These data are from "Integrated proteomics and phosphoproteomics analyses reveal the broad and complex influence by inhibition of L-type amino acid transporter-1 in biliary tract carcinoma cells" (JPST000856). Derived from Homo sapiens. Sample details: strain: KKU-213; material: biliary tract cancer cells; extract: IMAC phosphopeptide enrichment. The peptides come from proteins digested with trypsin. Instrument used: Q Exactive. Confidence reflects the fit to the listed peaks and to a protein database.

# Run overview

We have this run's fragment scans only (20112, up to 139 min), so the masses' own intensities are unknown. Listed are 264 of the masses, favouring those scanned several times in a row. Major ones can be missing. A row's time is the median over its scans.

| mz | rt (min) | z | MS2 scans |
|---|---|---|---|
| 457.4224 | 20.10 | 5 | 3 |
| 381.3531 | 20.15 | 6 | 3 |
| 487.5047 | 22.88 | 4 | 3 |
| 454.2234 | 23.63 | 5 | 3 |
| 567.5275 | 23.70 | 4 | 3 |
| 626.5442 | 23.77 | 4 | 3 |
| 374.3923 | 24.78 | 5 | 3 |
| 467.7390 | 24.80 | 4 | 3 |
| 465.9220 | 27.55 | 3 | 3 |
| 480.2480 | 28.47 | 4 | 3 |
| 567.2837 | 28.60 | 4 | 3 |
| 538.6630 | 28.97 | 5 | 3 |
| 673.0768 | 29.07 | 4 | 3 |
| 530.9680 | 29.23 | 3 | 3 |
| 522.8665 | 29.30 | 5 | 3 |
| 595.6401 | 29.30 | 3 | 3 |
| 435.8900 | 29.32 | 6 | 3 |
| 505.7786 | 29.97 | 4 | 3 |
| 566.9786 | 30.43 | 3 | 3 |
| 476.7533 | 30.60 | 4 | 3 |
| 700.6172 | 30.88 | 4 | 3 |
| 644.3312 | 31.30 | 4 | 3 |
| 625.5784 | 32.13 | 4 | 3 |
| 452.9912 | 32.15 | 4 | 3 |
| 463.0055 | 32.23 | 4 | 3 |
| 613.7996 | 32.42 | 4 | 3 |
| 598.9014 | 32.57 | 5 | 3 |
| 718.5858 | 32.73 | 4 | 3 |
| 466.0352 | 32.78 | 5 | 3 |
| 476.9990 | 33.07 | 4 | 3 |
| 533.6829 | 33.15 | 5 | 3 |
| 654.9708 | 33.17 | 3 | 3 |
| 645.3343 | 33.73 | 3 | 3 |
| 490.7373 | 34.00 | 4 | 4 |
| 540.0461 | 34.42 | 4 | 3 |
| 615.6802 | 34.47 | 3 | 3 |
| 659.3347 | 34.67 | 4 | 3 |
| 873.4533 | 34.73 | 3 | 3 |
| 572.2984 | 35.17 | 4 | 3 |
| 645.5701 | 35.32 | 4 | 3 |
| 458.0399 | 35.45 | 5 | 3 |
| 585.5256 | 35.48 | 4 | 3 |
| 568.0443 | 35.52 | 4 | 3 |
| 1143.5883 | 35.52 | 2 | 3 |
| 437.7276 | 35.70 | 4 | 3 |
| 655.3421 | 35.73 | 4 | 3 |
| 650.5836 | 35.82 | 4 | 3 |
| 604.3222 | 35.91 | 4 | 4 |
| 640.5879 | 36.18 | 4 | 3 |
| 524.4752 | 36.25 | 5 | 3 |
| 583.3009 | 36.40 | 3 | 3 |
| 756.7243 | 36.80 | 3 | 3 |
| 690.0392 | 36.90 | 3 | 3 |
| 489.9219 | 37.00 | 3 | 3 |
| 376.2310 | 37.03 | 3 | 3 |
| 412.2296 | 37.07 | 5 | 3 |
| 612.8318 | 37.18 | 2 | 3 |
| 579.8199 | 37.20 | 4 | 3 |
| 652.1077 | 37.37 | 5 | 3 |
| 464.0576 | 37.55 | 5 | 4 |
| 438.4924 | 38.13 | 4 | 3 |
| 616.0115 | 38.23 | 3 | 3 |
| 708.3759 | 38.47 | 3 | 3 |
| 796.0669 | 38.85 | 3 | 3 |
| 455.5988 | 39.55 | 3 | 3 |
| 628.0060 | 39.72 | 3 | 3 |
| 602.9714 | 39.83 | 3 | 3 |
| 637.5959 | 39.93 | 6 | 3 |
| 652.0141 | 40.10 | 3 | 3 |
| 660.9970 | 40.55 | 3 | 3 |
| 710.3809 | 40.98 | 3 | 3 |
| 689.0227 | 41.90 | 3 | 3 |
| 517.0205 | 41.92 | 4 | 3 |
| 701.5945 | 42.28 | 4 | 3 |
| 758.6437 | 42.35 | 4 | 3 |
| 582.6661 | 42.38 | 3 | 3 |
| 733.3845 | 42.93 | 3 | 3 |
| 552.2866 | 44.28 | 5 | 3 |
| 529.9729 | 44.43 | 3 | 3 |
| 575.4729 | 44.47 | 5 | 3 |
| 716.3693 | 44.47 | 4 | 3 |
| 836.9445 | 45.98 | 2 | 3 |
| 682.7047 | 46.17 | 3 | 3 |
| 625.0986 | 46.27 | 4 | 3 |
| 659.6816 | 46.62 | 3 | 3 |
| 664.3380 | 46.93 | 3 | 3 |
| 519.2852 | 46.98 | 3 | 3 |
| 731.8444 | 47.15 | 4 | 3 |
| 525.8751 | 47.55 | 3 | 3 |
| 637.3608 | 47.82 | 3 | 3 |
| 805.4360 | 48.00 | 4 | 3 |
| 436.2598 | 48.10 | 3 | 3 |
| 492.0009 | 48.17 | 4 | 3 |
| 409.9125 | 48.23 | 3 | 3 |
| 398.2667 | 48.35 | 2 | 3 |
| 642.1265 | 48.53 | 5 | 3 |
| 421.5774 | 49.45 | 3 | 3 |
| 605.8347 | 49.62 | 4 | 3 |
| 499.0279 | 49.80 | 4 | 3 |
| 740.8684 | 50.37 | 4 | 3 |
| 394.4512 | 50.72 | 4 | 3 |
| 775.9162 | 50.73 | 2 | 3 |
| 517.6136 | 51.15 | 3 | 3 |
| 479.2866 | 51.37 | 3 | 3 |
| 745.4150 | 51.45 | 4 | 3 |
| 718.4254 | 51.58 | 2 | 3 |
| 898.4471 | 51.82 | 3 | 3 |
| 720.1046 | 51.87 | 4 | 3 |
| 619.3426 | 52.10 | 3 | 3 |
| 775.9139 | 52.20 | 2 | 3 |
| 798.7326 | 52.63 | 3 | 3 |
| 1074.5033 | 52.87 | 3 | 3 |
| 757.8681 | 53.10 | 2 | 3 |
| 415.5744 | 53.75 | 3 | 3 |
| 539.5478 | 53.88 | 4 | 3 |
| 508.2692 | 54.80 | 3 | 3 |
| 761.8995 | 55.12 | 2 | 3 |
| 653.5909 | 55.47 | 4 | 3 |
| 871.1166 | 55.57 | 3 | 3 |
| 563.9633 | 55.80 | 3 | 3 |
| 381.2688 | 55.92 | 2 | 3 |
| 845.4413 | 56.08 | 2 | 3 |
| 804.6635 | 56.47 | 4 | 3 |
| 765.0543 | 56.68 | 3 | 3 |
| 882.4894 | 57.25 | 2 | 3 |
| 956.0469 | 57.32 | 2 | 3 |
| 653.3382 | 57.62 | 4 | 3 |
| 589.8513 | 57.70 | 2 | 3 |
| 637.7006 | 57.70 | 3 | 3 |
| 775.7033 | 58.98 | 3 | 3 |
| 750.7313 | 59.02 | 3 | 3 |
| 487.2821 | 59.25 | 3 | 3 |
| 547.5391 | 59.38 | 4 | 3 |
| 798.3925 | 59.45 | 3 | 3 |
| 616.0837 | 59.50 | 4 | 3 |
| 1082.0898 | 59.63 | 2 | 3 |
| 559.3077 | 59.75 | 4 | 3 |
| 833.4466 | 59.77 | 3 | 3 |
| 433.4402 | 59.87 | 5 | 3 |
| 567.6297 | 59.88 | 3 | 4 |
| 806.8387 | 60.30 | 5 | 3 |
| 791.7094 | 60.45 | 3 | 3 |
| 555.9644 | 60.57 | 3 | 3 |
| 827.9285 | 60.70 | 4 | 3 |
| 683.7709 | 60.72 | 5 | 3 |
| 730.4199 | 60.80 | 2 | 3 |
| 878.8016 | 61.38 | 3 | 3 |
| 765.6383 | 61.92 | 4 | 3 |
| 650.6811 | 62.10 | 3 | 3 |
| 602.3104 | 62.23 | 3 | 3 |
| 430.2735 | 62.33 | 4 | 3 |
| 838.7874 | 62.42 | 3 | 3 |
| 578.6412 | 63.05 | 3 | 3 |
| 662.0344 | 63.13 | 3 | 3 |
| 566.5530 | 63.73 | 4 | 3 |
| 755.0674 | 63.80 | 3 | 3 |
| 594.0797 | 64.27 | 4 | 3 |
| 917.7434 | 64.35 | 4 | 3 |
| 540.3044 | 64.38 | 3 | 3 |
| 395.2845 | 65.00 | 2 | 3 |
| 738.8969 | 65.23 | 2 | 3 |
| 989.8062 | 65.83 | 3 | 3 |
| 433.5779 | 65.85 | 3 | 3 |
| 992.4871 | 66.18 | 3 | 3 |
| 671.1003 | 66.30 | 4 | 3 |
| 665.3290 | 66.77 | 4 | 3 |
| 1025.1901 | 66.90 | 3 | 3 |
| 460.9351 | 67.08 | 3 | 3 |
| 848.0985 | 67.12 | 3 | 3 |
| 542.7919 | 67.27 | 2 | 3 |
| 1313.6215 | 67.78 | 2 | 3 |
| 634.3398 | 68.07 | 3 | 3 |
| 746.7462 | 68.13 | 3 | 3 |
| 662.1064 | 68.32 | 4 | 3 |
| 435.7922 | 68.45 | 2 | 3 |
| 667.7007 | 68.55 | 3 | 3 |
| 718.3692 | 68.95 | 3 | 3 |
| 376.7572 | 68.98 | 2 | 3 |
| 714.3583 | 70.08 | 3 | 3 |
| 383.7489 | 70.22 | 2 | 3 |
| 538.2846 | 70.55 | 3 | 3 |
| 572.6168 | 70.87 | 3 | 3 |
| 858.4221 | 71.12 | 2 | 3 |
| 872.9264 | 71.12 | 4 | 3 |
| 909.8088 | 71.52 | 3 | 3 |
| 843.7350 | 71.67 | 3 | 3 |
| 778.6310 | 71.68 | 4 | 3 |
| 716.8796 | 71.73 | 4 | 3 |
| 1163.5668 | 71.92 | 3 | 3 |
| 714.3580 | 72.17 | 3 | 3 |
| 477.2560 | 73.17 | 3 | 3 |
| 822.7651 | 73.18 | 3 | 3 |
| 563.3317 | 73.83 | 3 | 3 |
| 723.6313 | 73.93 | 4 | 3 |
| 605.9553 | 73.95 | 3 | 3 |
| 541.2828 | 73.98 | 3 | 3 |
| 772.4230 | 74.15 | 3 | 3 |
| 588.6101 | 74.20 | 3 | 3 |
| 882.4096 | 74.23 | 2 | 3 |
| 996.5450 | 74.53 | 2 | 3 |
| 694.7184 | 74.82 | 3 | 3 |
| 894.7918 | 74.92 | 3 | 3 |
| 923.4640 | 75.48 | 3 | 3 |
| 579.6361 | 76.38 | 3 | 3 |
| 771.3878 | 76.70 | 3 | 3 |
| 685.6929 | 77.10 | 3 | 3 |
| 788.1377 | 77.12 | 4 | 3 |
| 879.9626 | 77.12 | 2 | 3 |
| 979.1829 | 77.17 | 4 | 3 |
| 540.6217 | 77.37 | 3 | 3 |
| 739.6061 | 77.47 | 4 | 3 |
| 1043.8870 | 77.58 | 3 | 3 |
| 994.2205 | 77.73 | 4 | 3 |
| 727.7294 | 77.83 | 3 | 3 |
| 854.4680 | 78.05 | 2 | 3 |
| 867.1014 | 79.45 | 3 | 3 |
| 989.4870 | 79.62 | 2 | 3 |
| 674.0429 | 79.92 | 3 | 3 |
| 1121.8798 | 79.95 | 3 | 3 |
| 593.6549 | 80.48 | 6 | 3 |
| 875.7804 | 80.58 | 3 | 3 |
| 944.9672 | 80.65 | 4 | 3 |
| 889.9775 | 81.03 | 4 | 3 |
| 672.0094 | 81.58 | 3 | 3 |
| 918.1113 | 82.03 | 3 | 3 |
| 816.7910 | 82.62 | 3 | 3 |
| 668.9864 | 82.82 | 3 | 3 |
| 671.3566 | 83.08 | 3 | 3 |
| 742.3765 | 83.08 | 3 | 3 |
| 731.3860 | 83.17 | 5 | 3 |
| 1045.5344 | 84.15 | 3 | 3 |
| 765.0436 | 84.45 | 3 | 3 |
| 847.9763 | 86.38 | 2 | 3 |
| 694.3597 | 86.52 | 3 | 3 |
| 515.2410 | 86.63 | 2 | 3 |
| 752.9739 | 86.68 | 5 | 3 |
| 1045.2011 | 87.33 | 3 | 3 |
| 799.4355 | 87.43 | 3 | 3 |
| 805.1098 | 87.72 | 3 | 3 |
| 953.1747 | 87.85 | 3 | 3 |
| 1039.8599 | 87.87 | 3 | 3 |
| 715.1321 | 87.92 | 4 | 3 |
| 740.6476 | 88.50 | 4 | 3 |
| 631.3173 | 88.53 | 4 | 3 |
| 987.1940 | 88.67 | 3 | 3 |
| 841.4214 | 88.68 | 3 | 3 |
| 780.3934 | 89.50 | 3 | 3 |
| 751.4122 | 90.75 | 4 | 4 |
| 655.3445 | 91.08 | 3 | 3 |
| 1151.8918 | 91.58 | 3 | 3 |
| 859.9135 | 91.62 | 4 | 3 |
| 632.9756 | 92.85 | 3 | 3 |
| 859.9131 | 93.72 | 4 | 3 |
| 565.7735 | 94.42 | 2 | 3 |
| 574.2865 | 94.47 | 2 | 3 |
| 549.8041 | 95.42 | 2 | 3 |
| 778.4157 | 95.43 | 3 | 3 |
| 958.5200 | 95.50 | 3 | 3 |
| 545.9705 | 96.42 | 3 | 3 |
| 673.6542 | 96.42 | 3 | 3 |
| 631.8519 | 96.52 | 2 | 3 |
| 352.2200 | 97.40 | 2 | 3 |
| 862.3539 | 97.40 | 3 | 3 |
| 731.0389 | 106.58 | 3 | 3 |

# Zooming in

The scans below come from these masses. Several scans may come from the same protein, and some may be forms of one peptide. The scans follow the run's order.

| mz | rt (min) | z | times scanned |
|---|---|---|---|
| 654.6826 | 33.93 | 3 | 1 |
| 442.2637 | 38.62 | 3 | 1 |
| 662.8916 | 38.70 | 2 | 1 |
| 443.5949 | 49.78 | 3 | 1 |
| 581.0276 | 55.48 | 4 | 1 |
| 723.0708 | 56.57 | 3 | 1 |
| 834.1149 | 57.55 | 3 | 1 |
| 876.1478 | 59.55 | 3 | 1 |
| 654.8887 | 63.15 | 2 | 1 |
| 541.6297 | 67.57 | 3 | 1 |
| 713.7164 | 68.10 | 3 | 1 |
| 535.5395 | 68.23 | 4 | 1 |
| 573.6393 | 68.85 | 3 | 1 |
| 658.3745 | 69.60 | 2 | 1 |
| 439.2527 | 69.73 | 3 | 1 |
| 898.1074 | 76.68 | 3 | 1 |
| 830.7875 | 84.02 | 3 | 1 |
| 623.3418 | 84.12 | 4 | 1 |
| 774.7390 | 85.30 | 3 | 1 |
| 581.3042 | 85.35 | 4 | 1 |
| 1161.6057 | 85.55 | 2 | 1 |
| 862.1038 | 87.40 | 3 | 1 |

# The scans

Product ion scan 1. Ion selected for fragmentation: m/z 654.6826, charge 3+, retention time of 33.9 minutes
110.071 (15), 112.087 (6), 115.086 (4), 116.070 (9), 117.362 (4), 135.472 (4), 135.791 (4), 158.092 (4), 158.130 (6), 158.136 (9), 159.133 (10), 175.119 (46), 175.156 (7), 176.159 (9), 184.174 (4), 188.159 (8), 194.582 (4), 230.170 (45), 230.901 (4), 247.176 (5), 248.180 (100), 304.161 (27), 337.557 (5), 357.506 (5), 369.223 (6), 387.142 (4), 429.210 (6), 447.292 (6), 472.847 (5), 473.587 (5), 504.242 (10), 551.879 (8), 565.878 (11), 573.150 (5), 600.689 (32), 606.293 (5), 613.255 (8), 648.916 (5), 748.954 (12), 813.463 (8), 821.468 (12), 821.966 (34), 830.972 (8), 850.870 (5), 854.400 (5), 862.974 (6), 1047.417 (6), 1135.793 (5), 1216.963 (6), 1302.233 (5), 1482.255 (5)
Interpreted peaks: y1 +R (175.119) | y2 +E (304.161) | y4 +AE (504.242) | b2++ +(tmt)-K(tmt)K(tmt) (472.847) | b4++ +GE (565.878) | y1-NH3 (158.092) | imm. R-NH3 (112.087) | tag ion (230.170)
Sequence: (tmt)-K(tmt)K(tmt)GEM(ox)T(ph)AEER [very high, 99%]

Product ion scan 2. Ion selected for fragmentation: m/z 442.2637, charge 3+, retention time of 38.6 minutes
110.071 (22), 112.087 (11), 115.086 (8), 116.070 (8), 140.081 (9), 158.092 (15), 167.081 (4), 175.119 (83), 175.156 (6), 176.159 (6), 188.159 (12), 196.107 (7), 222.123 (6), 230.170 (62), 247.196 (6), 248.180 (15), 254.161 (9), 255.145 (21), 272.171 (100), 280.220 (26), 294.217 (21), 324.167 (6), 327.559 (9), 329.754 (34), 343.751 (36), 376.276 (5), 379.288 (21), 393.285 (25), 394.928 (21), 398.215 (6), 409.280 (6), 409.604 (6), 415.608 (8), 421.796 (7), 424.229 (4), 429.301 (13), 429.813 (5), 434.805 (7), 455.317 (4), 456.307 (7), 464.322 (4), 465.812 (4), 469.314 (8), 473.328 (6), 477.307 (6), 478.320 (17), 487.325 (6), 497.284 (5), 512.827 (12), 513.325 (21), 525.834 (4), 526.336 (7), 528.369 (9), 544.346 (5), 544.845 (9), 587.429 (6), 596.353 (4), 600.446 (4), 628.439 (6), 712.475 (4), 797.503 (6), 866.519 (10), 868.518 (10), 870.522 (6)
Interpreted peaks: y1 +R (175.119) | y2 +P (272.171) | b1 +(tmt)-K(tmt) (587.429) | b1++ (294.217) | b2++ +V (343.751) | b3++ +V (393.285) | y1-NH3 (158.092) | y2-H2O (254.161) | y2-NH3 (255.145) | b4-H2O++ (434.805) | b5-H3PO4++ (478.320) | p-H3PO4+++ (409.604) | imm. R-NH3 (112.087) | tag ion (230.170)
Sequence: (tmt)-K(tmt)VVTS(ph)PR [high, 85%] or (tmt)-K(tmt)VVT(ph)SPR [very low, 10%]

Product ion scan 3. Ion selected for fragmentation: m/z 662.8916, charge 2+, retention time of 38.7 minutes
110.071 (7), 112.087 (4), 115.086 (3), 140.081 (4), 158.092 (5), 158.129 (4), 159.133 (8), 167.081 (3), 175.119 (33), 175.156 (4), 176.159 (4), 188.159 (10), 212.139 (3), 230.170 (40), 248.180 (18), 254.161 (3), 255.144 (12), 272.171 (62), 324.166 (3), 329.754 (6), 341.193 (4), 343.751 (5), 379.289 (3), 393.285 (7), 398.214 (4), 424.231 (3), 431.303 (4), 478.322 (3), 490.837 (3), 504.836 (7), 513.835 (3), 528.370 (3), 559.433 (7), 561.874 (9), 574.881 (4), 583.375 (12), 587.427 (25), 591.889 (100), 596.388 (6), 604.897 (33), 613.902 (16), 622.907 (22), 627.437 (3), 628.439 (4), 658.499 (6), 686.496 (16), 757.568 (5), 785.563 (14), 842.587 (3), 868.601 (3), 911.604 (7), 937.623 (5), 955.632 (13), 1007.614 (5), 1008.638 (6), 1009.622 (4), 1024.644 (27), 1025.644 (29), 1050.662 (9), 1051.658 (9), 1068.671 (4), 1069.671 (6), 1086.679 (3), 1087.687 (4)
Same neutral mass as scan 2, at another charge and at about the same time. Shared peaks include scan 2's b1, y1 and y2.
Interpreted peaks: y1 +R (175.119) | y2 +P (272.171) | b1 +(tmt)-K(tmt) (587.427) | b2 +V (686.496) | b3 +V (785.563) | y1-NH3 (158.092) | y2-H2O (254.161) | y2-NH3 (255.144) | y3-H3PO4 (341.193) | b4-H2O (868.601) | b5-H3PO4 (955.632) | b5-H3PO4++ (478.322) | a1 (559.433) | a2 (658.499) | a3 (757.568) | p-H3PO4++ (613.902) | imm. R-NH3 (112.087) | tag ion (230.170)
Sequence: (tmt)-K(tmt)VVTS(ph)PR [very high, 99%]

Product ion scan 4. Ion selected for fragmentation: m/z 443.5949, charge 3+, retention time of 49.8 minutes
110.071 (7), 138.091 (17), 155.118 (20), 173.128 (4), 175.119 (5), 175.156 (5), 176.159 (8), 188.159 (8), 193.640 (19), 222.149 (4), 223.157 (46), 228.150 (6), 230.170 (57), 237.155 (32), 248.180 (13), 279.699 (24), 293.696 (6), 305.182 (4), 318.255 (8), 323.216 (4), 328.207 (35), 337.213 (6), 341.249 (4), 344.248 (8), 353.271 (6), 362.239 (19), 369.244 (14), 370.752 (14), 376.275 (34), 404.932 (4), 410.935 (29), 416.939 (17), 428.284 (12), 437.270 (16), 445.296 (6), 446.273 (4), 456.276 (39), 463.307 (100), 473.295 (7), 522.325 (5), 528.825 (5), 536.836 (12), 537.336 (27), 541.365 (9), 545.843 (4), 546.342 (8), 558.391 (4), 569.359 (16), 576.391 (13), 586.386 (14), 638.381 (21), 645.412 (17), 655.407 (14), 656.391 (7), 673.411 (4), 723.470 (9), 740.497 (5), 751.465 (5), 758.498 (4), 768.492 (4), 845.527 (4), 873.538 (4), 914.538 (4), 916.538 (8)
Interpreted peaks: y1 +K(tmt) (376.275) | y2 +S (463.307) | y3 +I (576.391) | b1++ +(tmt)-R (193.640) | b2++ +S (237.155) | b3 +L (586.386) | b3++ (293.696) | y2-H2O (445.296) | y4-H3PO4 (645.412) | y5-H3PO4 (758.498) | y6-H3PO4 (845.527) | b2-NH3 (456.276) | b2-H2O++ (228.150) | b3-NH3 (569.359) | b4-H3PO4 (655.407) | b4-H3PO4++ (328.207) | b5-H3PO4 (768.492) | a3 (558.391) | p-H3PO4+++ (410.935) | tag ion (230.170)
Sequence: (tmt)-RSLS(ph)ISK(tmt) [high, 90%] or (tmt)-SRLS(ph)ISK(tmt) [very low, 5%]

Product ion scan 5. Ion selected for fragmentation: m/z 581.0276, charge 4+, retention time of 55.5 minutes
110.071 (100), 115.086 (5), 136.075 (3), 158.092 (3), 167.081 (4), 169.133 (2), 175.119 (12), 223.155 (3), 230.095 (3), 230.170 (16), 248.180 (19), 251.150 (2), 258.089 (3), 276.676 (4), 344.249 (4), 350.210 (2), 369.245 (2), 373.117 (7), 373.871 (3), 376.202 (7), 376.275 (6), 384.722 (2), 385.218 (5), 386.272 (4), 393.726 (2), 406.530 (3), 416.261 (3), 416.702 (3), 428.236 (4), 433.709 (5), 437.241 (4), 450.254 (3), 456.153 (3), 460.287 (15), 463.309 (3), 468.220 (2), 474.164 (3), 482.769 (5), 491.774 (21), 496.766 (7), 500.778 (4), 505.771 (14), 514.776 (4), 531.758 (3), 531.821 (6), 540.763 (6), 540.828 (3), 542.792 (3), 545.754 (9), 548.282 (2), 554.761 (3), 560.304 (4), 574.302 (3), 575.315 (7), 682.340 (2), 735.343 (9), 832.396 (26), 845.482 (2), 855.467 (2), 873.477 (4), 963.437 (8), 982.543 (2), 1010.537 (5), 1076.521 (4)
Interpreted peaks: y1 +R (175.119) | y4 +TLA (460.287) | y5 +D (575.315) | y6 +C(cam) (735.343) | y7 +P (832.396) | y7++ (416.702) | y8 +M (963.437) | y9 +L (1076.521) | b1 +(tmt)-R (386.272) | b7++ (554.761) | y1-NH3 (158.092) | b3-H3PO4++ (276.676) | b4-H3PO4++ (350.210) | b5-H3PO4++ (393.726) | b5-H2O++ (433.709) | b6-H3PO4 (873.477) | b6-H3PO4++ (437.241) | b7-H3PO4 (1010.537) | b7-H3PO4++ (505.771) | b7-H2O++ (545.754) | b8-H3PO4++ (574.302) | HL-CO internal (223.155) | PC(cam)-CO internal (230.095) | HL internal (251.150) | PC(cam) internal (258.089) | PC(cam)D internal (373.117) | PC(cam)DT internal (474.164) | imm. H (110.071) | tag ion (230.170)
Sequence: (tmt)-RPS(ph)FSSHHLMPC(cam)DTLAR [very high, 98%]

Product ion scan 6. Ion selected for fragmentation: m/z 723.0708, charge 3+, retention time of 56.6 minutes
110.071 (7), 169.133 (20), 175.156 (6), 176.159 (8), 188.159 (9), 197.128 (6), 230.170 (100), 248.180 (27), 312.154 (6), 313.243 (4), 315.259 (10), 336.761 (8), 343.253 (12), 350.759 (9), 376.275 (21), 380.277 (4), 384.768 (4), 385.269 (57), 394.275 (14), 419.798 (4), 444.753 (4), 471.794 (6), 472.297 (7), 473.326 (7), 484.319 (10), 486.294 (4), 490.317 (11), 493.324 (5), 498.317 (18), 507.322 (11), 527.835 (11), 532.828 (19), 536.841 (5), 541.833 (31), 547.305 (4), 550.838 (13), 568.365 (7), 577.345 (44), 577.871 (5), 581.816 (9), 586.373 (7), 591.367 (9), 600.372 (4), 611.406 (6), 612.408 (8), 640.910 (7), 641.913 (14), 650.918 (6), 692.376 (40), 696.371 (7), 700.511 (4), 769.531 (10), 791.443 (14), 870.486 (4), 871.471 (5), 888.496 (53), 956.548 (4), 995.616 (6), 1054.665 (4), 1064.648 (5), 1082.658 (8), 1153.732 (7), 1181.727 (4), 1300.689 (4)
Interpreted peaks: y1 +K(tmt) (376.275) | y2 +N (490.317) | y3 +S (577.345) | y4 +D (692.376) | y5 +V (791.443) | y6 +P (888.496) | y6++ (444.753) | y10 (1300.689) | b1 +(tmt)-I (343.253) | b2 +K(tmt) (700.511) | b2++ (350.759) | b5++ +S(ph)PE (547.305) | y6-H2O (870.486) | y6-NH3 (871.471) | b3-H3PO4 (769.531) | b3-H3PO4++ (385.269) | b5-H3PO4++ (498.317) | b6-H3PO4 (1082.658) | b6-H3PO4++ (541.833) | b6-H2O++ (581.816) | b7-H3PO4 (1181.727) | b7-H3PO4++ (591.367) | a1 (315.259) | VP-CO internal (169.133) | VP internal (197.128) | PVD internal (312.154) | tag ion (230.170)
Sequence: (tmt)-IK(tmt)S(ph)PESVPVDSNK(tmt) [very high, 99%]

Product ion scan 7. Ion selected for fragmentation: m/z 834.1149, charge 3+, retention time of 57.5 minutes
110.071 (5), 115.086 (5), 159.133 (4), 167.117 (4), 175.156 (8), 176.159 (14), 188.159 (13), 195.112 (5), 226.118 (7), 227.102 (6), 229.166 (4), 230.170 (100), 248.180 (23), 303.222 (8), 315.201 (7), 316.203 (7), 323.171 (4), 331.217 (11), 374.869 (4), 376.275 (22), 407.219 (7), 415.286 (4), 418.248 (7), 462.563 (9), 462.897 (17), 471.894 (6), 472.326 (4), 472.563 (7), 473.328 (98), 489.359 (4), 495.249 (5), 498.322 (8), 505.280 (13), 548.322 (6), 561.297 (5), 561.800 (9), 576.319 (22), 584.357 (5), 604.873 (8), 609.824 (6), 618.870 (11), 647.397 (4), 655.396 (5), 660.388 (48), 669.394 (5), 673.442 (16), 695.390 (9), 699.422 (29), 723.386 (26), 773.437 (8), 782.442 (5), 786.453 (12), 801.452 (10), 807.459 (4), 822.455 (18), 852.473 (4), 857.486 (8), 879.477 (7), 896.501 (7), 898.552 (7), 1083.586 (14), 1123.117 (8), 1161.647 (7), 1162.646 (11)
Interpreted peaks: y1 +K(tmt) (376.275) | y2 +P (473.328) | y4 +PE (699.422) | y5 +S (786.453) | y6 +A (857.486) | y8 +PE (1083.586) | b1 +(tmt)-T (331.217) | b2 +S (418.248) | b3 +S (505.280) | b4 +A (576.319) | b5 +F (723.386) | b6 +V (822.455) | b7 +G (879.477) | b8++ +K(tmt) (618.870) | y3-H2O (584.357) | b9-H3PO4++ (660.388) | b11-H3PO4++ (773.437) | b13-H3PO4++ (852.473) | a1 (303.222) | a4 (548.322) | a5 (695.390) | p-H3PO4+++ (801.452) | PE internal (227.102) | GK(tmt) internal (415.286) | tag ion (230.170)
Sequence: (tmt)-TSSAFVGK(tmt)T(ph)PEASPEPK(tmt) [very high, 99%]

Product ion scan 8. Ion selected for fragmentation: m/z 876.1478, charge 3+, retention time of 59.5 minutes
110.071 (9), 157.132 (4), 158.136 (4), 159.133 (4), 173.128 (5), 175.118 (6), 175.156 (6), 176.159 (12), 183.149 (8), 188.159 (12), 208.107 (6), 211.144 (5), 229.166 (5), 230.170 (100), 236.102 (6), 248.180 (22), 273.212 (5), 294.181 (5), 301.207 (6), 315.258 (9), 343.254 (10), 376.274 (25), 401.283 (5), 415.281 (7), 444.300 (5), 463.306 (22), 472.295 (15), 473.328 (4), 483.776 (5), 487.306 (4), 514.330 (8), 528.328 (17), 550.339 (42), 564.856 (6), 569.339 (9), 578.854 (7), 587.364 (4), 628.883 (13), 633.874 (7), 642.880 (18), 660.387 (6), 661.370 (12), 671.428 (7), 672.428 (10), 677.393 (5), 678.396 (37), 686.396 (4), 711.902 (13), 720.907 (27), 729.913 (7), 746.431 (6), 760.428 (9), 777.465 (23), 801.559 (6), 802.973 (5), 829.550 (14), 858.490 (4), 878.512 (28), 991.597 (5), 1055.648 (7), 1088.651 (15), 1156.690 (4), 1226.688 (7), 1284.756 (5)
Interpreted peaks: y1 +K(tmt) (376.274) | y2 +S (463.306) | y3 +S (550.339) | y4 +Q (678.396) | y5 +V (777.465) | y6 +T (878.512) | y7 +I (991.597) | y8 +P (1088.651) | b1 +(tmt)-L (343.254) | b2 +E (472.295) | b3 +K(tmt) (829.550) | b3++ (415.281) | b5 +PE (1055.648) | b5++ (528.328) | b6 +T (1156.690) | b6++ (578.854) | b7 +Q (1284.756) | b7++ (642.880) | b8++ +S (686.396) | y4-H2O (660.387) | y4-NH3 (661.370) | b7-H2O++ (633.874) | b8-H2O++ (677.393) | b9-H3PO4++ (720.907) | a1 (315.258) | a2 (444.300) | a3 (801.559) | PI-CO internal (183.149) | PI internal (211.144) | EK(tmt) internal (487.306) | tag ion (230.170)
Sequence: (tmt)-LEK(tmt)PETQSS(ph)PITVQSSK(tmt) [high, 85%] or (tmt)-LEK(tmt)PETQS(ph)SPITVQSSK(tmt) [very low, 15%]

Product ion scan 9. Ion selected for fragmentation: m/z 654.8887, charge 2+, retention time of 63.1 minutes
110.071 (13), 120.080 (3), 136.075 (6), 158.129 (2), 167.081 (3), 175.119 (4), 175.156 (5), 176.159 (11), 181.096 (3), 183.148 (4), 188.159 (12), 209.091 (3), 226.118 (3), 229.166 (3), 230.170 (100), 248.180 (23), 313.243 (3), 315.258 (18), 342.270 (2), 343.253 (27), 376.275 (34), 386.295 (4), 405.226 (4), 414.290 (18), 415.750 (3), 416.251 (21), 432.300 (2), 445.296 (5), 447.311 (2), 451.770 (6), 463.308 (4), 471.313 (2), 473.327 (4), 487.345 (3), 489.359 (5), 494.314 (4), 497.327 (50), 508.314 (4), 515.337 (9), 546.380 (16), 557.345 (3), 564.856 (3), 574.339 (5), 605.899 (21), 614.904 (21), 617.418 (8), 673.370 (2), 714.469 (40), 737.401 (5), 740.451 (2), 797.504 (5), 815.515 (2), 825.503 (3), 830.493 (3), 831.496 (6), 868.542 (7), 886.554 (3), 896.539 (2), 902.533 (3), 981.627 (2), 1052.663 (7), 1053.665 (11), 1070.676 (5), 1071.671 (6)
Interpreted peaks: y1 +K(tmt) (376.275) | y2 +L (489.359) | y3 +G (546.380) | y4 +A (617.418) | y5 +P (714.469) | b1 +(tmt)-L (343.253) | b2 +A (414.290) | y6-H3PO4 (797.504) | y7-H3PO4 (868.542) | b3-H3PO4 (497.327) | a1 (315.258) | a2 (386.295) | p-H3PO4++ (605.899) | PAG internal (226.118) | tag ion (230.170)
Sequence: (tmt)-LAT(ph)PAGLK(tmt) [very high, 99%]

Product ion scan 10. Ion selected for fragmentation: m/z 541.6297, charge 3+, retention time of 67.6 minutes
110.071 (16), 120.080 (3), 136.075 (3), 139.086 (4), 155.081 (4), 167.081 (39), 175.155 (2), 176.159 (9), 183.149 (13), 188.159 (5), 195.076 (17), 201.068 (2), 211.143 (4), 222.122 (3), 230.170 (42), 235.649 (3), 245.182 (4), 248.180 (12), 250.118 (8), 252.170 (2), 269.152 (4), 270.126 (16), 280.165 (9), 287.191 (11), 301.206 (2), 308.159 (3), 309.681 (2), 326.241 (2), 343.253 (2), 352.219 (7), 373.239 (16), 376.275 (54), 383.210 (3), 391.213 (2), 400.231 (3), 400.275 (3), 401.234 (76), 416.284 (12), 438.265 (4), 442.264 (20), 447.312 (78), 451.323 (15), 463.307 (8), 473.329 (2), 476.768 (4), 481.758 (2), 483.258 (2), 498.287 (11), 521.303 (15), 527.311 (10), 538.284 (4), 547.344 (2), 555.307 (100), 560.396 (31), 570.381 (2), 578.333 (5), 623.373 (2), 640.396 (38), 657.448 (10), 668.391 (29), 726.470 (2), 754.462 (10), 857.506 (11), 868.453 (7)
Interpreted peaks: y1 +K(tmt) (376.275) | y2 +A (447.312) | y3 +L (560.396) | y4 +P (657.448) | b1 +(tmt)-G (287.191) | b2 +N (401.234) | b3 +P (498.287) | b4 +G (555.307) | b5 +I (668.391) | y5-H3PO4 (726.470) | y6-H3PO4 (857.506) | b4-NH3 (538.284) | b7-H3PO4 (868.453) | a2 (373.239) | a4 (527.311) | a5 (640.396) | PG internal (155.081) | PL-CO internal (183.149) | PL internal (211.143) | tag ion (230.170)
Sequence: (tmt)-GNPGIMS(ph)PLAK(tmt) [very high, 99%]

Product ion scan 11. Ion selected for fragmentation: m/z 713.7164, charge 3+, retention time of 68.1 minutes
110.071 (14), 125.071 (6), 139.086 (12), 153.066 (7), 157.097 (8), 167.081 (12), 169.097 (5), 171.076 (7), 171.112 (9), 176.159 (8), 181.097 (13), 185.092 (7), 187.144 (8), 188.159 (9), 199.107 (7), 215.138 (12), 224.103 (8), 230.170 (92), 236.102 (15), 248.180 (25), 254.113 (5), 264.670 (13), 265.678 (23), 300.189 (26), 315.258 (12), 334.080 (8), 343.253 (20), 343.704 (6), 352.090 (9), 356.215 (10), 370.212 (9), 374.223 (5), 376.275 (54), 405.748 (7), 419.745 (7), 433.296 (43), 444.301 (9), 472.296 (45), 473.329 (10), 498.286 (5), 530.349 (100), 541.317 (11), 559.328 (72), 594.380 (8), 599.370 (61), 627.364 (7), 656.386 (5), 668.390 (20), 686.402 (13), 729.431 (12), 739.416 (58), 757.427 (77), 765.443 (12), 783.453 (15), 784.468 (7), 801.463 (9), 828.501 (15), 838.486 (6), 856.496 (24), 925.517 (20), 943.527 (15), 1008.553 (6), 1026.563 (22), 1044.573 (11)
Interpreted peaks: y1 +K(tmt) (376.275) | y2 +G (433.296) | y3 +P (530.349) | y3++ (265.678) | b1 +(tmt)-L (343.253) | b2 +E (472.296) | b3 +S (559.328) | b4 +P (656.386) | b5 +T (757.427) | b6 +V (856.496) | b7 +S (943.527) | b8 +T (1044.573) | y4-H3PO4 (599.370) | y4-H3PO4++ (300.189) | y5-H3PO4 (686.402) | y5-H3PO4++ (343.704) | y6-H3PO4 (783.453) | b3-H2O (541.317) | b5-H2O (739.416) | b6-H2O (838.486) | b7-H2O (925.517) | b8-H2O (1026.563) | a1 (315.258) | a2 (444.301) | a5 (729.431) | a6 (828.501) | SP-CO internal (157.097) | SP-H2O internal (167.081) | PT-CO internal (171.112) | PT-H2O internal (181.097) | SP internal (185.092) | TL-CO internal (187.144) | PT internal (199.107) | TL internal (215.138) | PSS(ph)-H2O internal (334.080) | PSS(ph) internal (352.090) | tag ion (230.170)
Sequence: (tmt)-LESPTVSTLTPSS(ph)PGK(tmt) [high, 95%]

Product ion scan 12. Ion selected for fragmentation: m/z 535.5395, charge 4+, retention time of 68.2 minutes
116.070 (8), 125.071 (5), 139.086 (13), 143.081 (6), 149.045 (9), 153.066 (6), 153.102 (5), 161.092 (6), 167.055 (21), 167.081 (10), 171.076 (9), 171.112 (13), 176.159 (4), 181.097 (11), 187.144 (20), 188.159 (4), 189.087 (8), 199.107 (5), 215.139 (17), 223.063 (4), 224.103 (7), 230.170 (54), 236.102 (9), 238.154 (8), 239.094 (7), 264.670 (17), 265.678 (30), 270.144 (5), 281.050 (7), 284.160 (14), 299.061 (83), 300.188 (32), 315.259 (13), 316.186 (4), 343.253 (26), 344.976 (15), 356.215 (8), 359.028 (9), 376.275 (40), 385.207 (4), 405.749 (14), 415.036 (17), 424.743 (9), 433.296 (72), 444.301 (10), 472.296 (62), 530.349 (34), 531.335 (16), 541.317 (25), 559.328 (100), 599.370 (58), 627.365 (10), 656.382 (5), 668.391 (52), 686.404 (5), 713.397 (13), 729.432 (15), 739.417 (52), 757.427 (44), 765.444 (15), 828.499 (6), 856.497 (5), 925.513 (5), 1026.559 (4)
Same neutral mass as scan 11, in a different charge state and at about the same time. Shared peaks include scan 11's b3, b4, b5, b6, y1, y2, y3 and y3++.
Interpreted peaks: y1 +K(tmt) (376.275) | y2 +G (433.296) | y3 +P (530.349) | y3++ (265.678) | b1 +(tmt)-L (343.253) | b2 +E (472.296) | b3 +S (559.328) | b4 +P (656.382) | b5 +T (757.427) | b6 +V (856.497) | y4-H3PO4 (599.370) | y4-H3PO4++ (300.188) | y5-H3PO4 (686.404) | b3-H2O (541.317) | b5-H2O (739.417) | b7-H2O (925.513) | b8-H2O (1026.559) | a1 (315.259) | a2 (444.301) | a3 (531.335) | a5 (729.432) | a6 (828.499) | ST-CO internal (161.092) | ST-H2O internal (171.076) | PT-CO internal (171.112) | PT-H2O internal (181.097) | TL-CO internal (187.144) | ST internal (189.087) | PT internal (199.107) | TL internal (215.139) | TLT internal (316.186) | SPTV internal (385.207) | tag ion (230.170)
Sequence: (tmt)-LESPTVSTLTPSS(ph)PGK(tmt) [high, 95%]

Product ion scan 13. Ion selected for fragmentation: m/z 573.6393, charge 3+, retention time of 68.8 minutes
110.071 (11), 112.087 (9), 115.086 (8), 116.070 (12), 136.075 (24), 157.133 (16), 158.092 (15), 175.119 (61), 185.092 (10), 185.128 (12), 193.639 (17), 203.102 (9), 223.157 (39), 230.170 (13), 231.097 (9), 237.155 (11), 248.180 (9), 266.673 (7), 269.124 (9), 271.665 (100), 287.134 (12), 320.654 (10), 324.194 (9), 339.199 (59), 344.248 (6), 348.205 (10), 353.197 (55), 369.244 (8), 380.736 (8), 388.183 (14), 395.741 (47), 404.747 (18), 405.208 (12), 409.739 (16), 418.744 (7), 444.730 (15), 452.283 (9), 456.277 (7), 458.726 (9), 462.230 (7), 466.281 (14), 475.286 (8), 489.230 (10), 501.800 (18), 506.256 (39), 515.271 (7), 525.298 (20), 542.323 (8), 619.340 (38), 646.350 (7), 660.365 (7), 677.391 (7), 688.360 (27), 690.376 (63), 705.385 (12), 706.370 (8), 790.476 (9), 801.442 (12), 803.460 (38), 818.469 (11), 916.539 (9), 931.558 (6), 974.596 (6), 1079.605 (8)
Interpreted peaks: y1 +R (175.119) | y3 +TE (405.208) | y4 +T (506.256) | y5 +I (619.340) | y6 +A (690.376) | y7 +L (803.460) | y8 +L (916.539) | y9 +Y (1079.605) | b1++ +(tmt)-R (193.639) | b2++ +S (237.155) | b3++ +S(ph) (320.654) | b5++ +YL (458.726) | b6++ +L (515.271) | y1-NH3 (158.092) | y2-NH3 (287.134) | y3-NH3 (388.183) | y4-NH3 (489.230) | b2-NH3 (456.277) | b3-H3PO4 (542.323) | b3-H3PO4++ (271.665) | b4-H3PO4 (705.385) | b4-H3PO4++ (353.197) | b5-H3PO4 (818.469) | b5-H3PO4++ (409.739) | b6-H3PO4 (931.558) | b6-H3PO4++ (466.281) | b7-H3PO4++ (501.800) | LA-CO internal (157.133) | TT-H2O internal (185.092) | LA internal (185.128) | TT internal (203.102) | TE internal (231.097) | imm. R-NH3 (112.087) | imm. Y (136.075) | tag ion (230.170)
Sequence: (tmt)-RSS(ph)YLLAITTER [very high, 98%]

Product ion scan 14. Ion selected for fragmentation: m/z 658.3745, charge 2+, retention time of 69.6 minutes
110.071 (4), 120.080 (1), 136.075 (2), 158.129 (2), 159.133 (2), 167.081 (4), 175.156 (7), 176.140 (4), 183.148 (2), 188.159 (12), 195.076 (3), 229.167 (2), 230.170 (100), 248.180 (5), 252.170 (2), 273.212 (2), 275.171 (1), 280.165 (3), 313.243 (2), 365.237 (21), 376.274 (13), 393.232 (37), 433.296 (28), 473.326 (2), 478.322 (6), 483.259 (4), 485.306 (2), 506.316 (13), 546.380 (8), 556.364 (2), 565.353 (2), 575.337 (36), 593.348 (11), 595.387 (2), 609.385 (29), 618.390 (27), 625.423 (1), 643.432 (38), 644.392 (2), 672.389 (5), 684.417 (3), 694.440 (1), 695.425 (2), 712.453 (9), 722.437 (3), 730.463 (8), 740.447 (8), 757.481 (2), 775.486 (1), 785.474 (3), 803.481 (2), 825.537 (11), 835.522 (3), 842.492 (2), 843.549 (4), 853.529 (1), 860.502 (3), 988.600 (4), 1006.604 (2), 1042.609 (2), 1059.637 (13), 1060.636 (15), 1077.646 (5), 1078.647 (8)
Interpreted peaks: y1 +K(tmt) (376.274) | y2 +G (433.296) | y3 +L (546.380) | y4 +P (643.432) | b1 +(tmt)-Y (393.232) | b2 +L (506.316) | y4-H2O (625.423) | y5-H3PO4 (712.453) | y6-H3PO4 (825.537) | b3-H3PO4 (575.337) | b4-H3PO4 (672.389) | b5-H3PO4 (785.474) | b6-H3PO4 (842.492) | a1 (365.237) | a2 (478.322) | p-H3PO4++ (609.385) | imm. Y (136.075) | tag ion (230.170)
Sequence: (tmt)-YLS(ph)PLGK(tmt) [very high, 99%]

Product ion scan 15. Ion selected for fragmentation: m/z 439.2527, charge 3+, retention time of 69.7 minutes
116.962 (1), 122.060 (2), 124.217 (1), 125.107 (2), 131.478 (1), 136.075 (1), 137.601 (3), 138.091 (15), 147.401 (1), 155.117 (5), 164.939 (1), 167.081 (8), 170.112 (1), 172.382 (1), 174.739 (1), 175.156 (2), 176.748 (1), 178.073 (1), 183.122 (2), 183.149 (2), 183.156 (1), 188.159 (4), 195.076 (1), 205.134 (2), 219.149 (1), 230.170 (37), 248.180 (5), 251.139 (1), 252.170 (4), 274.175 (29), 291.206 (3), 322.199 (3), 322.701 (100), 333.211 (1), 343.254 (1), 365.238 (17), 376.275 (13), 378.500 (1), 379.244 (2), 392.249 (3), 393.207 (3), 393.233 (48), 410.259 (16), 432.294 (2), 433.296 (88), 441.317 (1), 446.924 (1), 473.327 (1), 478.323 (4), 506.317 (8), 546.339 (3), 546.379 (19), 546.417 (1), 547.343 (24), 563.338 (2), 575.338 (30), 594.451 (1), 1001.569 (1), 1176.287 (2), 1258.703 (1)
The same neutral mass as scan 14, at another charge and at about the same time. Shared peaks include that scan's b1, b2, y1, y2 and y3.
Interpreted peaks: y1 +K(tmt) (376.275) | y2 +G (433.296) | y3 +L (546.379) | b1 +(tmt)-Y (393.233) | b2 +L (506.317) | b3-H3PO4 (575.338) | a1 (365.238) | a2 (478.323) | imm. Y (136.075) | tag ion (230.170)
Sequence: (tmt)-YLS(ph)PLGK(tmt) [very high, 99%]

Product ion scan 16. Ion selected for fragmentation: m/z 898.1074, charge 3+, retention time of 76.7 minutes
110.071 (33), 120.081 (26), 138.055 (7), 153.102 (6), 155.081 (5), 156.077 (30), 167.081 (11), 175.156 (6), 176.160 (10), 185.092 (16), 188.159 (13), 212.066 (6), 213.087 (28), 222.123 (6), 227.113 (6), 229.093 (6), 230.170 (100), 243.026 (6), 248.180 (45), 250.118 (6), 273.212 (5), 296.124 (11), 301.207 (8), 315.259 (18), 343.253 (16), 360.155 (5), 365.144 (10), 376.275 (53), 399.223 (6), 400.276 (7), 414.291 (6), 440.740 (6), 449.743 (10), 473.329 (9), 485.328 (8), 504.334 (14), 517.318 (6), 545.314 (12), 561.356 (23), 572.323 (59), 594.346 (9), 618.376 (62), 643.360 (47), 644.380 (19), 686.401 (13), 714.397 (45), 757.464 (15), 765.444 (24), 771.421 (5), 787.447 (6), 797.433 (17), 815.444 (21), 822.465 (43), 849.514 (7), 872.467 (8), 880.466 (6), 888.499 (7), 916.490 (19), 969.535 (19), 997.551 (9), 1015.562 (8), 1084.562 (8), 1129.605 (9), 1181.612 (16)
Interpreted peaks: y1 +K(tmt) (376.275) | y2 +Q (504.334) | y3 +G (561.356) | y4 +G (618.376) | y5 +F (765.444) | y6 +G (822.465) | y7 +F (969.535) | y8 +D (1084.562) | y9 +P (1181.612) | b1 +(tmt)-I (343.253) | b2 +G (400.276) | b4 +GD (572.323) | b5 +A (643.360) | b6 +A (714.397) | b7 +T (815.444) | b8 +T (916.490) | b9 +V (1015.562) | b10 +N (1129.605) | b7-H2O (797.433) | b9-H2O (997.551) | a1 (315.259) | a6 (686.401) | a7 (787.447) | a8 (888.499) | PD-CO internal (185.092) | PD internal (213.087) | NN internal (229.093) | PDF internal (360.155) | imm. F (120.081) | tag ion (230.170)
Sequence: (tmt)-IGGDAATTVNNST(ph)PDFGFGGQK(tmt) [moderate, 70%] or (tmt)-IGGDAATTVNNS(ph)TPDFGFGGQK(tmt) [very low, 25%]

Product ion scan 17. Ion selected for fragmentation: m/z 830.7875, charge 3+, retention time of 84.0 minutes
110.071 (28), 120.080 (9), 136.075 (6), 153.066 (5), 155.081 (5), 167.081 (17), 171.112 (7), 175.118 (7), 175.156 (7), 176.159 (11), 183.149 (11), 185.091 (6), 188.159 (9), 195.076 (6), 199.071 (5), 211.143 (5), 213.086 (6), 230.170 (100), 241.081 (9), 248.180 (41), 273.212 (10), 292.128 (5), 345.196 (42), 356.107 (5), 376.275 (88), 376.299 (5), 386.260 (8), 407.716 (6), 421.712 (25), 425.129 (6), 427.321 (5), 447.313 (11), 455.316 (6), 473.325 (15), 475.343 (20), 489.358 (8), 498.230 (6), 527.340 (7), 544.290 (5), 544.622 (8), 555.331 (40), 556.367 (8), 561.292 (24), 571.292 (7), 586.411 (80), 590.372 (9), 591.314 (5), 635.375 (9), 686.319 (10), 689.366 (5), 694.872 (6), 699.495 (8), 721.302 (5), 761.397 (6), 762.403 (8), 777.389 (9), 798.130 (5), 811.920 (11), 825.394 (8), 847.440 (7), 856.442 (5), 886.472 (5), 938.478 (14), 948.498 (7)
Interpreted peaks: y1 +K(tmt) (376.275) | y2 +I (489.358) | y3 +P (586.411) | y4 +I (699.495) | b1 +(tmt)-D (345.196) | b3 +PE (571.292) | b4 +D (686.319) | b5++ +R (421.712) | b12++ (825.394) | b6-NH3 (938.478) | b8-H3PO4++ (561.292) | b11-H3PO4++ (694.872) | b13-H3PO4++ (811.920) | b14-H3PO4++ (847.440) | p-H3PO4+++ (798.130) | GYA internal (292.128) | PEDR internal (498.230) | imm. Y (136.075) | tag ion (230.170)
Sequence: (tmt)-DPEDRIPS(ph)PLGYAAIPIK(tmt) [very high, 99%]

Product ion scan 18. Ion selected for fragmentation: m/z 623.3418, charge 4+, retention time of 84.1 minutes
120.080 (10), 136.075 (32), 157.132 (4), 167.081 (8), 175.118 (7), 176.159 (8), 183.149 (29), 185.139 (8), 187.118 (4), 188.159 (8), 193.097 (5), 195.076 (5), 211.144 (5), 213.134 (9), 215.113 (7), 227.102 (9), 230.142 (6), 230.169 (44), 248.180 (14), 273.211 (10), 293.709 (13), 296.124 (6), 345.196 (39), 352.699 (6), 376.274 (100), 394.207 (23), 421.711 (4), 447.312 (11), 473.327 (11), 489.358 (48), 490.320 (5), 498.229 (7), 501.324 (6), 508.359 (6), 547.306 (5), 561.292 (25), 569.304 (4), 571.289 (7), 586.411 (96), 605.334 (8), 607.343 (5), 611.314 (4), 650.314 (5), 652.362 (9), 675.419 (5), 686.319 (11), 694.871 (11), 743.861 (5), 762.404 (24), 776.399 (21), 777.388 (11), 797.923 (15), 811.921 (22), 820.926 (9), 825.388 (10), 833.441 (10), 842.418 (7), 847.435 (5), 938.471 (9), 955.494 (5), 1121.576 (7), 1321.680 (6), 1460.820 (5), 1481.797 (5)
Same neutral mass as scan 17, at another charge and at about the same time. Recurring here: scan 17's b1, b3, b4, b5++, b12++, y1, y2 and y3.
Interpreted peaks: y1 +K(tmt) (376.274) | y2 +I (489.358) | y3 +P (586.411) | y3++ (293.709) | b1 +(tmt)-D (345.196) | b3 +PE (571.289) | b4 +D (686.319) | b5 +R (842.418) | b5++ (421.711) | b6 +I (955.494) | b11++ (743.861) | b12++ +Y (825.388) | b6-NH3 (938.471) | b8-H3PO4 (1121.576) | b8-H3PO4++ (561.292) | b11-H3PO4++ (694.871) | b12-H3PO4++ (776.399) | b13-H3PO4++ (811.921) | b14-H3PO4++ (847.435) | IP-CO internal (183.149) | IP internal (211.144) | PE internal (227.102) | PEDR internal (498.229) | PEDRI internal (611.314) | imm. Y (136.075) | tag ion (230.169)
Sequence: (tmt)-DPEDRIPS(ph)PLGYAAIPIK(tmt) [very high, 99%]

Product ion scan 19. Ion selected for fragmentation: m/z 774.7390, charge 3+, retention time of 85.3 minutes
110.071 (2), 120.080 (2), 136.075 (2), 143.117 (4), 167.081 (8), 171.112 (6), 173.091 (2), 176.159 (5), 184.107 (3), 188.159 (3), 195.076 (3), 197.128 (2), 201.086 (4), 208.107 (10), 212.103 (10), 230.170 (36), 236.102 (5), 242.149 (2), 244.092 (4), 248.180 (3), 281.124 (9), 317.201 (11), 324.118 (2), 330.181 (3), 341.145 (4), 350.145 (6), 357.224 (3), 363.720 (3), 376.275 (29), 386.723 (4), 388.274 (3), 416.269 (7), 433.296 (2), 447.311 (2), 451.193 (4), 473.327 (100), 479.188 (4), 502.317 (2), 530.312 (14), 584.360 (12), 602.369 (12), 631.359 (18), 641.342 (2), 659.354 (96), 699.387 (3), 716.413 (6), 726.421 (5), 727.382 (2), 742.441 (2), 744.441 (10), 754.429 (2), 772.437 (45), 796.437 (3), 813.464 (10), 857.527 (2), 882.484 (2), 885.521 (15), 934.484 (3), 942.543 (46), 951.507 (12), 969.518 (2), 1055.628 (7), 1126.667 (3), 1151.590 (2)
Interpreted peaks: y1 +K(tmt) (376.275) | y2 +P (473.327) | y3 +E (602.369) | y4 +N (716.413) | y5 +P (813.464) | b1 +(tmt)-S (317.201) | b2 +V (416.269) | b3 +N (530.312) | b4 +E (659.354) | b5 +I (772.437) | b6 +L (885.521) | b7 +G (942.543) | b8 +L (1055.628) | b9 +A (1126.667) | y3-H2O (584.360) | y4-NH3 (699.387) | y5-NH3 (796.437) | y6-H3PO4 (882.484) | y7-H3PO4 (969.518) | b4-H2O (641.342) | b5-H2O (754.429) | a2 (388.274) | a3 (502.317) | a4 (631.359) | a5 (744.441) | a6 (857.527) | LG-CO internal (143.117) | LG internal (171.112) | AE-CO internal (173.091) | PN-CO internal (184.107) | AE internal (201.086) | PN internal (212.103) | GLA internal (242.149) | NE internal (244.092) | PNE internal (341.145) | tag ion (230.170)
Sequence: (tmt)-SVNEILGLAESS(ph)PNEPK(tmt) [moderate, 75%] or (tmt)-SVNEILGLAES(ph)SPNEPK(tmt) [very low, 25%]

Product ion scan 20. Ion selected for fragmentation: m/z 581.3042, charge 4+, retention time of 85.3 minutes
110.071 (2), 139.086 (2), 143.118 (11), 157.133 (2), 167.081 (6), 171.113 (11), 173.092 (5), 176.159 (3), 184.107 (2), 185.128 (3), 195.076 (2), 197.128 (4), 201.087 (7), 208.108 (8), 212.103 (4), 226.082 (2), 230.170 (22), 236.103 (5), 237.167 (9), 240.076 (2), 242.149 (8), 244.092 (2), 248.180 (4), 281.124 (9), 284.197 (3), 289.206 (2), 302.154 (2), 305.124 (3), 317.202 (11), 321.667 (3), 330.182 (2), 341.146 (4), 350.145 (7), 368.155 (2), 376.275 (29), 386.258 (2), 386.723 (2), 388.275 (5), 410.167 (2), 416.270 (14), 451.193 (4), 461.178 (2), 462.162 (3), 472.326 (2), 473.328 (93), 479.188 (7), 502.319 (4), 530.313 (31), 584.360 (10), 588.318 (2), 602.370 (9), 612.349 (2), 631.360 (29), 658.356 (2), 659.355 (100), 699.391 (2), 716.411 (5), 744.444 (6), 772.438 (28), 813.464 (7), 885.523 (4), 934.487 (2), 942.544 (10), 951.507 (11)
Interpreted peaks: y1 +K(tmt) (376.275) | y2 +P (473.328) | y2++ (237.167) | y3 +E (602.370) | y4 +N (716.411) | y5 +P (813.464) | b1 +(tmt)-S (317.202) | b2 +V (416.270) | b3 +N (530.313) | b4 +E (659.355) | b5 +I (772.438) | b6 +L (885.523) | b7 +G (942.544) | y3-H2O (584.360) | y4-NH3 (699.391) | a1 (289.206) | a2 (388.275) | a3 (502.319) | a4 (631.360) | a5 (744.444) | LG-CO internal (143.118) | LA-CO internal (157.133) | LG internal (171.113) | AE-CO internal (173.092) | PN-CO internal (184.107) | LA internal (185.128) | AE internal (201.087) | PN internal (212.103) | NE-H2O internal (226.082) | GLA internal (242.149) | NE internal (244.092) | ILG internal (284.197) | PNE internal (341.146) | tag ion (230.170)
Sequence: (tmt)-SVNEILGLAESS(ph)PNEPK(tmt) [moderate, 75%] or (tmt)-SVNEILGLAES(ph)SPNEPK(tmt) [very low, 25%]

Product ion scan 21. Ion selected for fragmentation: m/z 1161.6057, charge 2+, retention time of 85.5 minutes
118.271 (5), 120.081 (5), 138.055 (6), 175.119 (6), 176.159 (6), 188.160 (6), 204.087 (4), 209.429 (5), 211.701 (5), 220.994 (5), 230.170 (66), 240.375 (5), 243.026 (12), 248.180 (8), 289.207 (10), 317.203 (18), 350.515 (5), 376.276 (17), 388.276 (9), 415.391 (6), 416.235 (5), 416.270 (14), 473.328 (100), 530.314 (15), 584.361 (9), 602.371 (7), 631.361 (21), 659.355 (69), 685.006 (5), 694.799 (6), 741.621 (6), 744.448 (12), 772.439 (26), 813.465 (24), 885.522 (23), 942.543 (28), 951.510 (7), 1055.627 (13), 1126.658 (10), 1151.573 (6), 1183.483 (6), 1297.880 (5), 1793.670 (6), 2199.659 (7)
Interpreted peaks: y1 +K(tmt) (376.276) | y2 +P (473.328) | y3 +E (602.371) | y5 +PN (813.465) | b1 +(tmt)-S (317.203) | b2 +V (416.270) | b3 +N (530.314) | b4 +E (659.355) | b5 +I (772.439) | b6 +L (885.522) | b7 +G (942.543) | b8 +L (1055.627) | b9 +A (1126.658) | y3-H2O (584.361) | a1 (289.207) | a2 (388.276) | a4 (631.361) | a5 (744.448) | tag ion (230.170)
Sequence: (tmt)-SVNEILGLAESS(ph)PNEPK(tmt) [moderate, 75%] or (tmt)-SVNEILGLAES(ph)SPNEPK(tmt) [very low, 25%]

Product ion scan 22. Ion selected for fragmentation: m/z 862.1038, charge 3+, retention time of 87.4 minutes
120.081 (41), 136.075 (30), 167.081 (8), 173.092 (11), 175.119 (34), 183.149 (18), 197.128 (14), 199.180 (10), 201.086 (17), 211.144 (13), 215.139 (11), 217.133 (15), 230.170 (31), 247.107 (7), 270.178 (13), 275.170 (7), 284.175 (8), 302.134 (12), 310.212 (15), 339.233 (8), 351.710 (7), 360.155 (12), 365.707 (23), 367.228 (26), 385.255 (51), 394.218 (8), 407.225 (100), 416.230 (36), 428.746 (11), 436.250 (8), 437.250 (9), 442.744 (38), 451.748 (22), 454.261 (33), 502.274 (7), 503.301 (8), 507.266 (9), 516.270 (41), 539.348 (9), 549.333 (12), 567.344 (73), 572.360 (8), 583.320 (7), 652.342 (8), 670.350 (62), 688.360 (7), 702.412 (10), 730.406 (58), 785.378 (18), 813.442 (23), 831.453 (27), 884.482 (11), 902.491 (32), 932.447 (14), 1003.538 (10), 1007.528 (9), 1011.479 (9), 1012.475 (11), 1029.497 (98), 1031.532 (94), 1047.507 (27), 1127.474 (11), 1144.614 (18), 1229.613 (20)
Interpreted peaks: y1 +R (175.119) | y3 +PI (385.255) | y9 (1127.474) | b1 +(tmt)-H (367.228) | b2 +S (454.261) | b3 +L (567.344) | b3++ (284.175) | b4 +Y (730.406) | b4++ (365.707) | b5 +T (831.453) | b5++ (416.230) | b6 +A (902.491) | b6++ (451.748) | b7 +E (1031.532) | b7++ (516.270) | b8 +L (1144.614) | y5-H3PO4 (583.320) | y6-H3PO4 (670.350) | y7-H3PO4 (785.378) | y8-H3PO4 (932.447) | y9-H3PO4 (1029.497) | y11-H3PO4 (1229.613) | b2-H2O (436.250) | b3-H2O (549.333) | b3-H2O++ (275.170) | b5-H2O (813.442) | b5-H2O++ (407.225) | b6-H2O (884.482) | b6-H2O++ (442.744) | b7-H2O++ (507.266) | a1 (339.233) | a3 (539.348) | a4 (702.412) | a7 (1003.538) | TA internal (173.092) | PI-CO internal (183.149) | VP internal (197.128) | AE internal (201.086) | PI internal (211.144) | IT internal (215.139) | TAE internal (302.134) | PFD internal (360.155) | imm. F (120.081) | imm. Y (136.075) | tag ion (230.170)
Sequence: (tmt)-HSLYTAELITVPFDSES(ph)PIR [high, 95%] or (tmt)-HSLYTAELITVPFDS(ph)ESPIR [very low, 5%]

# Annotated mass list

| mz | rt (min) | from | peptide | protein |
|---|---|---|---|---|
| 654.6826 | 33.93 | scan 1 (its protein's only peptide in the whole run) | (tmt)-K(tmt)K(tmt)GEM(ox)T(ph)AEER | DDX27 (rests on one peptide) |
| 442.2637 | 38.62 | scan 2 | (tmt)-K(tmt)VVTS(ph)PR (site uncertain) | ATAD5 |
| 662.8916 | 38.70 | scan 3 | (tmt)-K(tmt)VVTS(ph)PR | ATAD5 |
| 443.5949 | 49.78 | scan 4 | (tmt)-RSLS(ph)ISK(tmt) (site uncertain) | ARHGAP23 (or a close relative) |
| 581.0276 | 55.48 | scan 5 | (tmt)-RPS(ph)FSSHHLMPC(cam)DTLAR | ARHGAP23 |
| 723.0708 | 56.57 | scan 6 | (tmt)-IK(tmt)S(ph)PESVPVDSNK(tmt) | ATAD5 |
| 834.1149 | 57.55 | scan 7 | (tmt)-TSSAFVGK(tmt)T(ph)PEASPEPK(tmt) | PSMD1 |
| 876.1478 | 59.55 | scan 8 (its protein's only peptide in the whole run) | (tmt)-LEK(tmt)PETQSS(ph)PITVQSSK(tmt) (site uncertain) | INTS12 (rests on one peptide) |
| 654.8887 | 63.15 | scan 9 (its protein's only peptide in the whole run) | (tmt)-LAT(ph)PAGLK(tmt) | POLD3 (rests on one peptide) |
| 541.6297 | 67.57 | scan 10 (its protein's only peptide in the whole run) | (tmt)-GNPGIMS(ph)PLAK(tmt) | ARID5B (rests on one peptide) |
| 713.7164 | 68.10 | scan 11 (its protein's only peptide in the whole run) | (tmt)-LESPTVSTLTPSS(ph)PGK(tmt) | PYCR2 (rests on one peptide) |
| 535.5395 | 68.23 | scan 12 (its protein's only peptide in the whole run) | (tmt)-LESPTVSTLTPSS(ph)PGK(tmt) | PYCR2 (rests on one peptide) |
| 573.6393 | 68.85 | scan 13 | (tmt)-RSS(ph)YLLAITTER | ARHGAP23 |
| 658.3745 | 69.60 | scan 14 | (tmt)-YLS(ph)PLGK(tmt) | ATAD5 |
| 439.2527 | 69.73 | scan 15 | (tmt)-YLS(ph)PLGK(tmt) | ATAD5 |
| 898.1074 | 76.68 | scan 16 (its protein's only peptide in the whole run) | (tmt)-IGGDAATTVNNST(ph)PDFGFGGQK(tmt) (site uncertain) | KHSRP (rests on one peptide) |
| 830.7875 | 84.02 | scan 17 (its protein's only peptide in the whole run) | (tmt)-DPEDRIPS(ph)PLGYAAIPIK(tmt) | RRP7A (rests on one peptide) |
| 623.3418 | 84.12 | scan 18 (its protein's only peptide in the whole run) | (tmt)-DPEDRIPS(ph)PLGYAAIPIK(tmt) | RRP7A (rests on one peptide) |
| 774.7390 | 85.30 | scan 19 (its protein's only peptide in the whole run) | (tmt)-SVNEILGLAESS(ph)PNEPK(tmt) (site uncertain) | CAAP1 (rests on one peptide) |
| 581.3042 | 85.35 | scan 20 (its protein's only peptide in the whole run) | (tmt)-SVNEILGLAESS(ph)PNEPK(tmt) (site uncertain) | CAAP1 (rests on one peptide) |
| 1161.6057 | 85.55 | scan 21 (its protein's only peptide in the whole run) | (tmt)-SVNEILGLAESS(ph)PNEPK(tmt) (site uncertain) | CAAP1 (rests on one peptide) |
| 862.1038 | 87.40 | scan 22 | (tmt)-HSLYTAELITVPFDSES(ph)PIR (site uncertain) | ATAD5 |

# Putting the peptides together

- Scans 2, 3, 6, 14, 15 and 22: 4 peptides of ATPase family AAA domain-containing protein 5 (ATAD5, Q96QE3). These scans cover residues 42-48, 84-96, 637-656 and 1210-1216 of its 1844 residues.
- Scans 4, 5 and 13: 3 peptides of Rho GTPase-activating protein 23 (ARHGAP23, Q9P227). These scans cover residues 609-620, 725-731 and 1304-1320 of its 1491 residues. 1 of the peptides could also come from a close relative.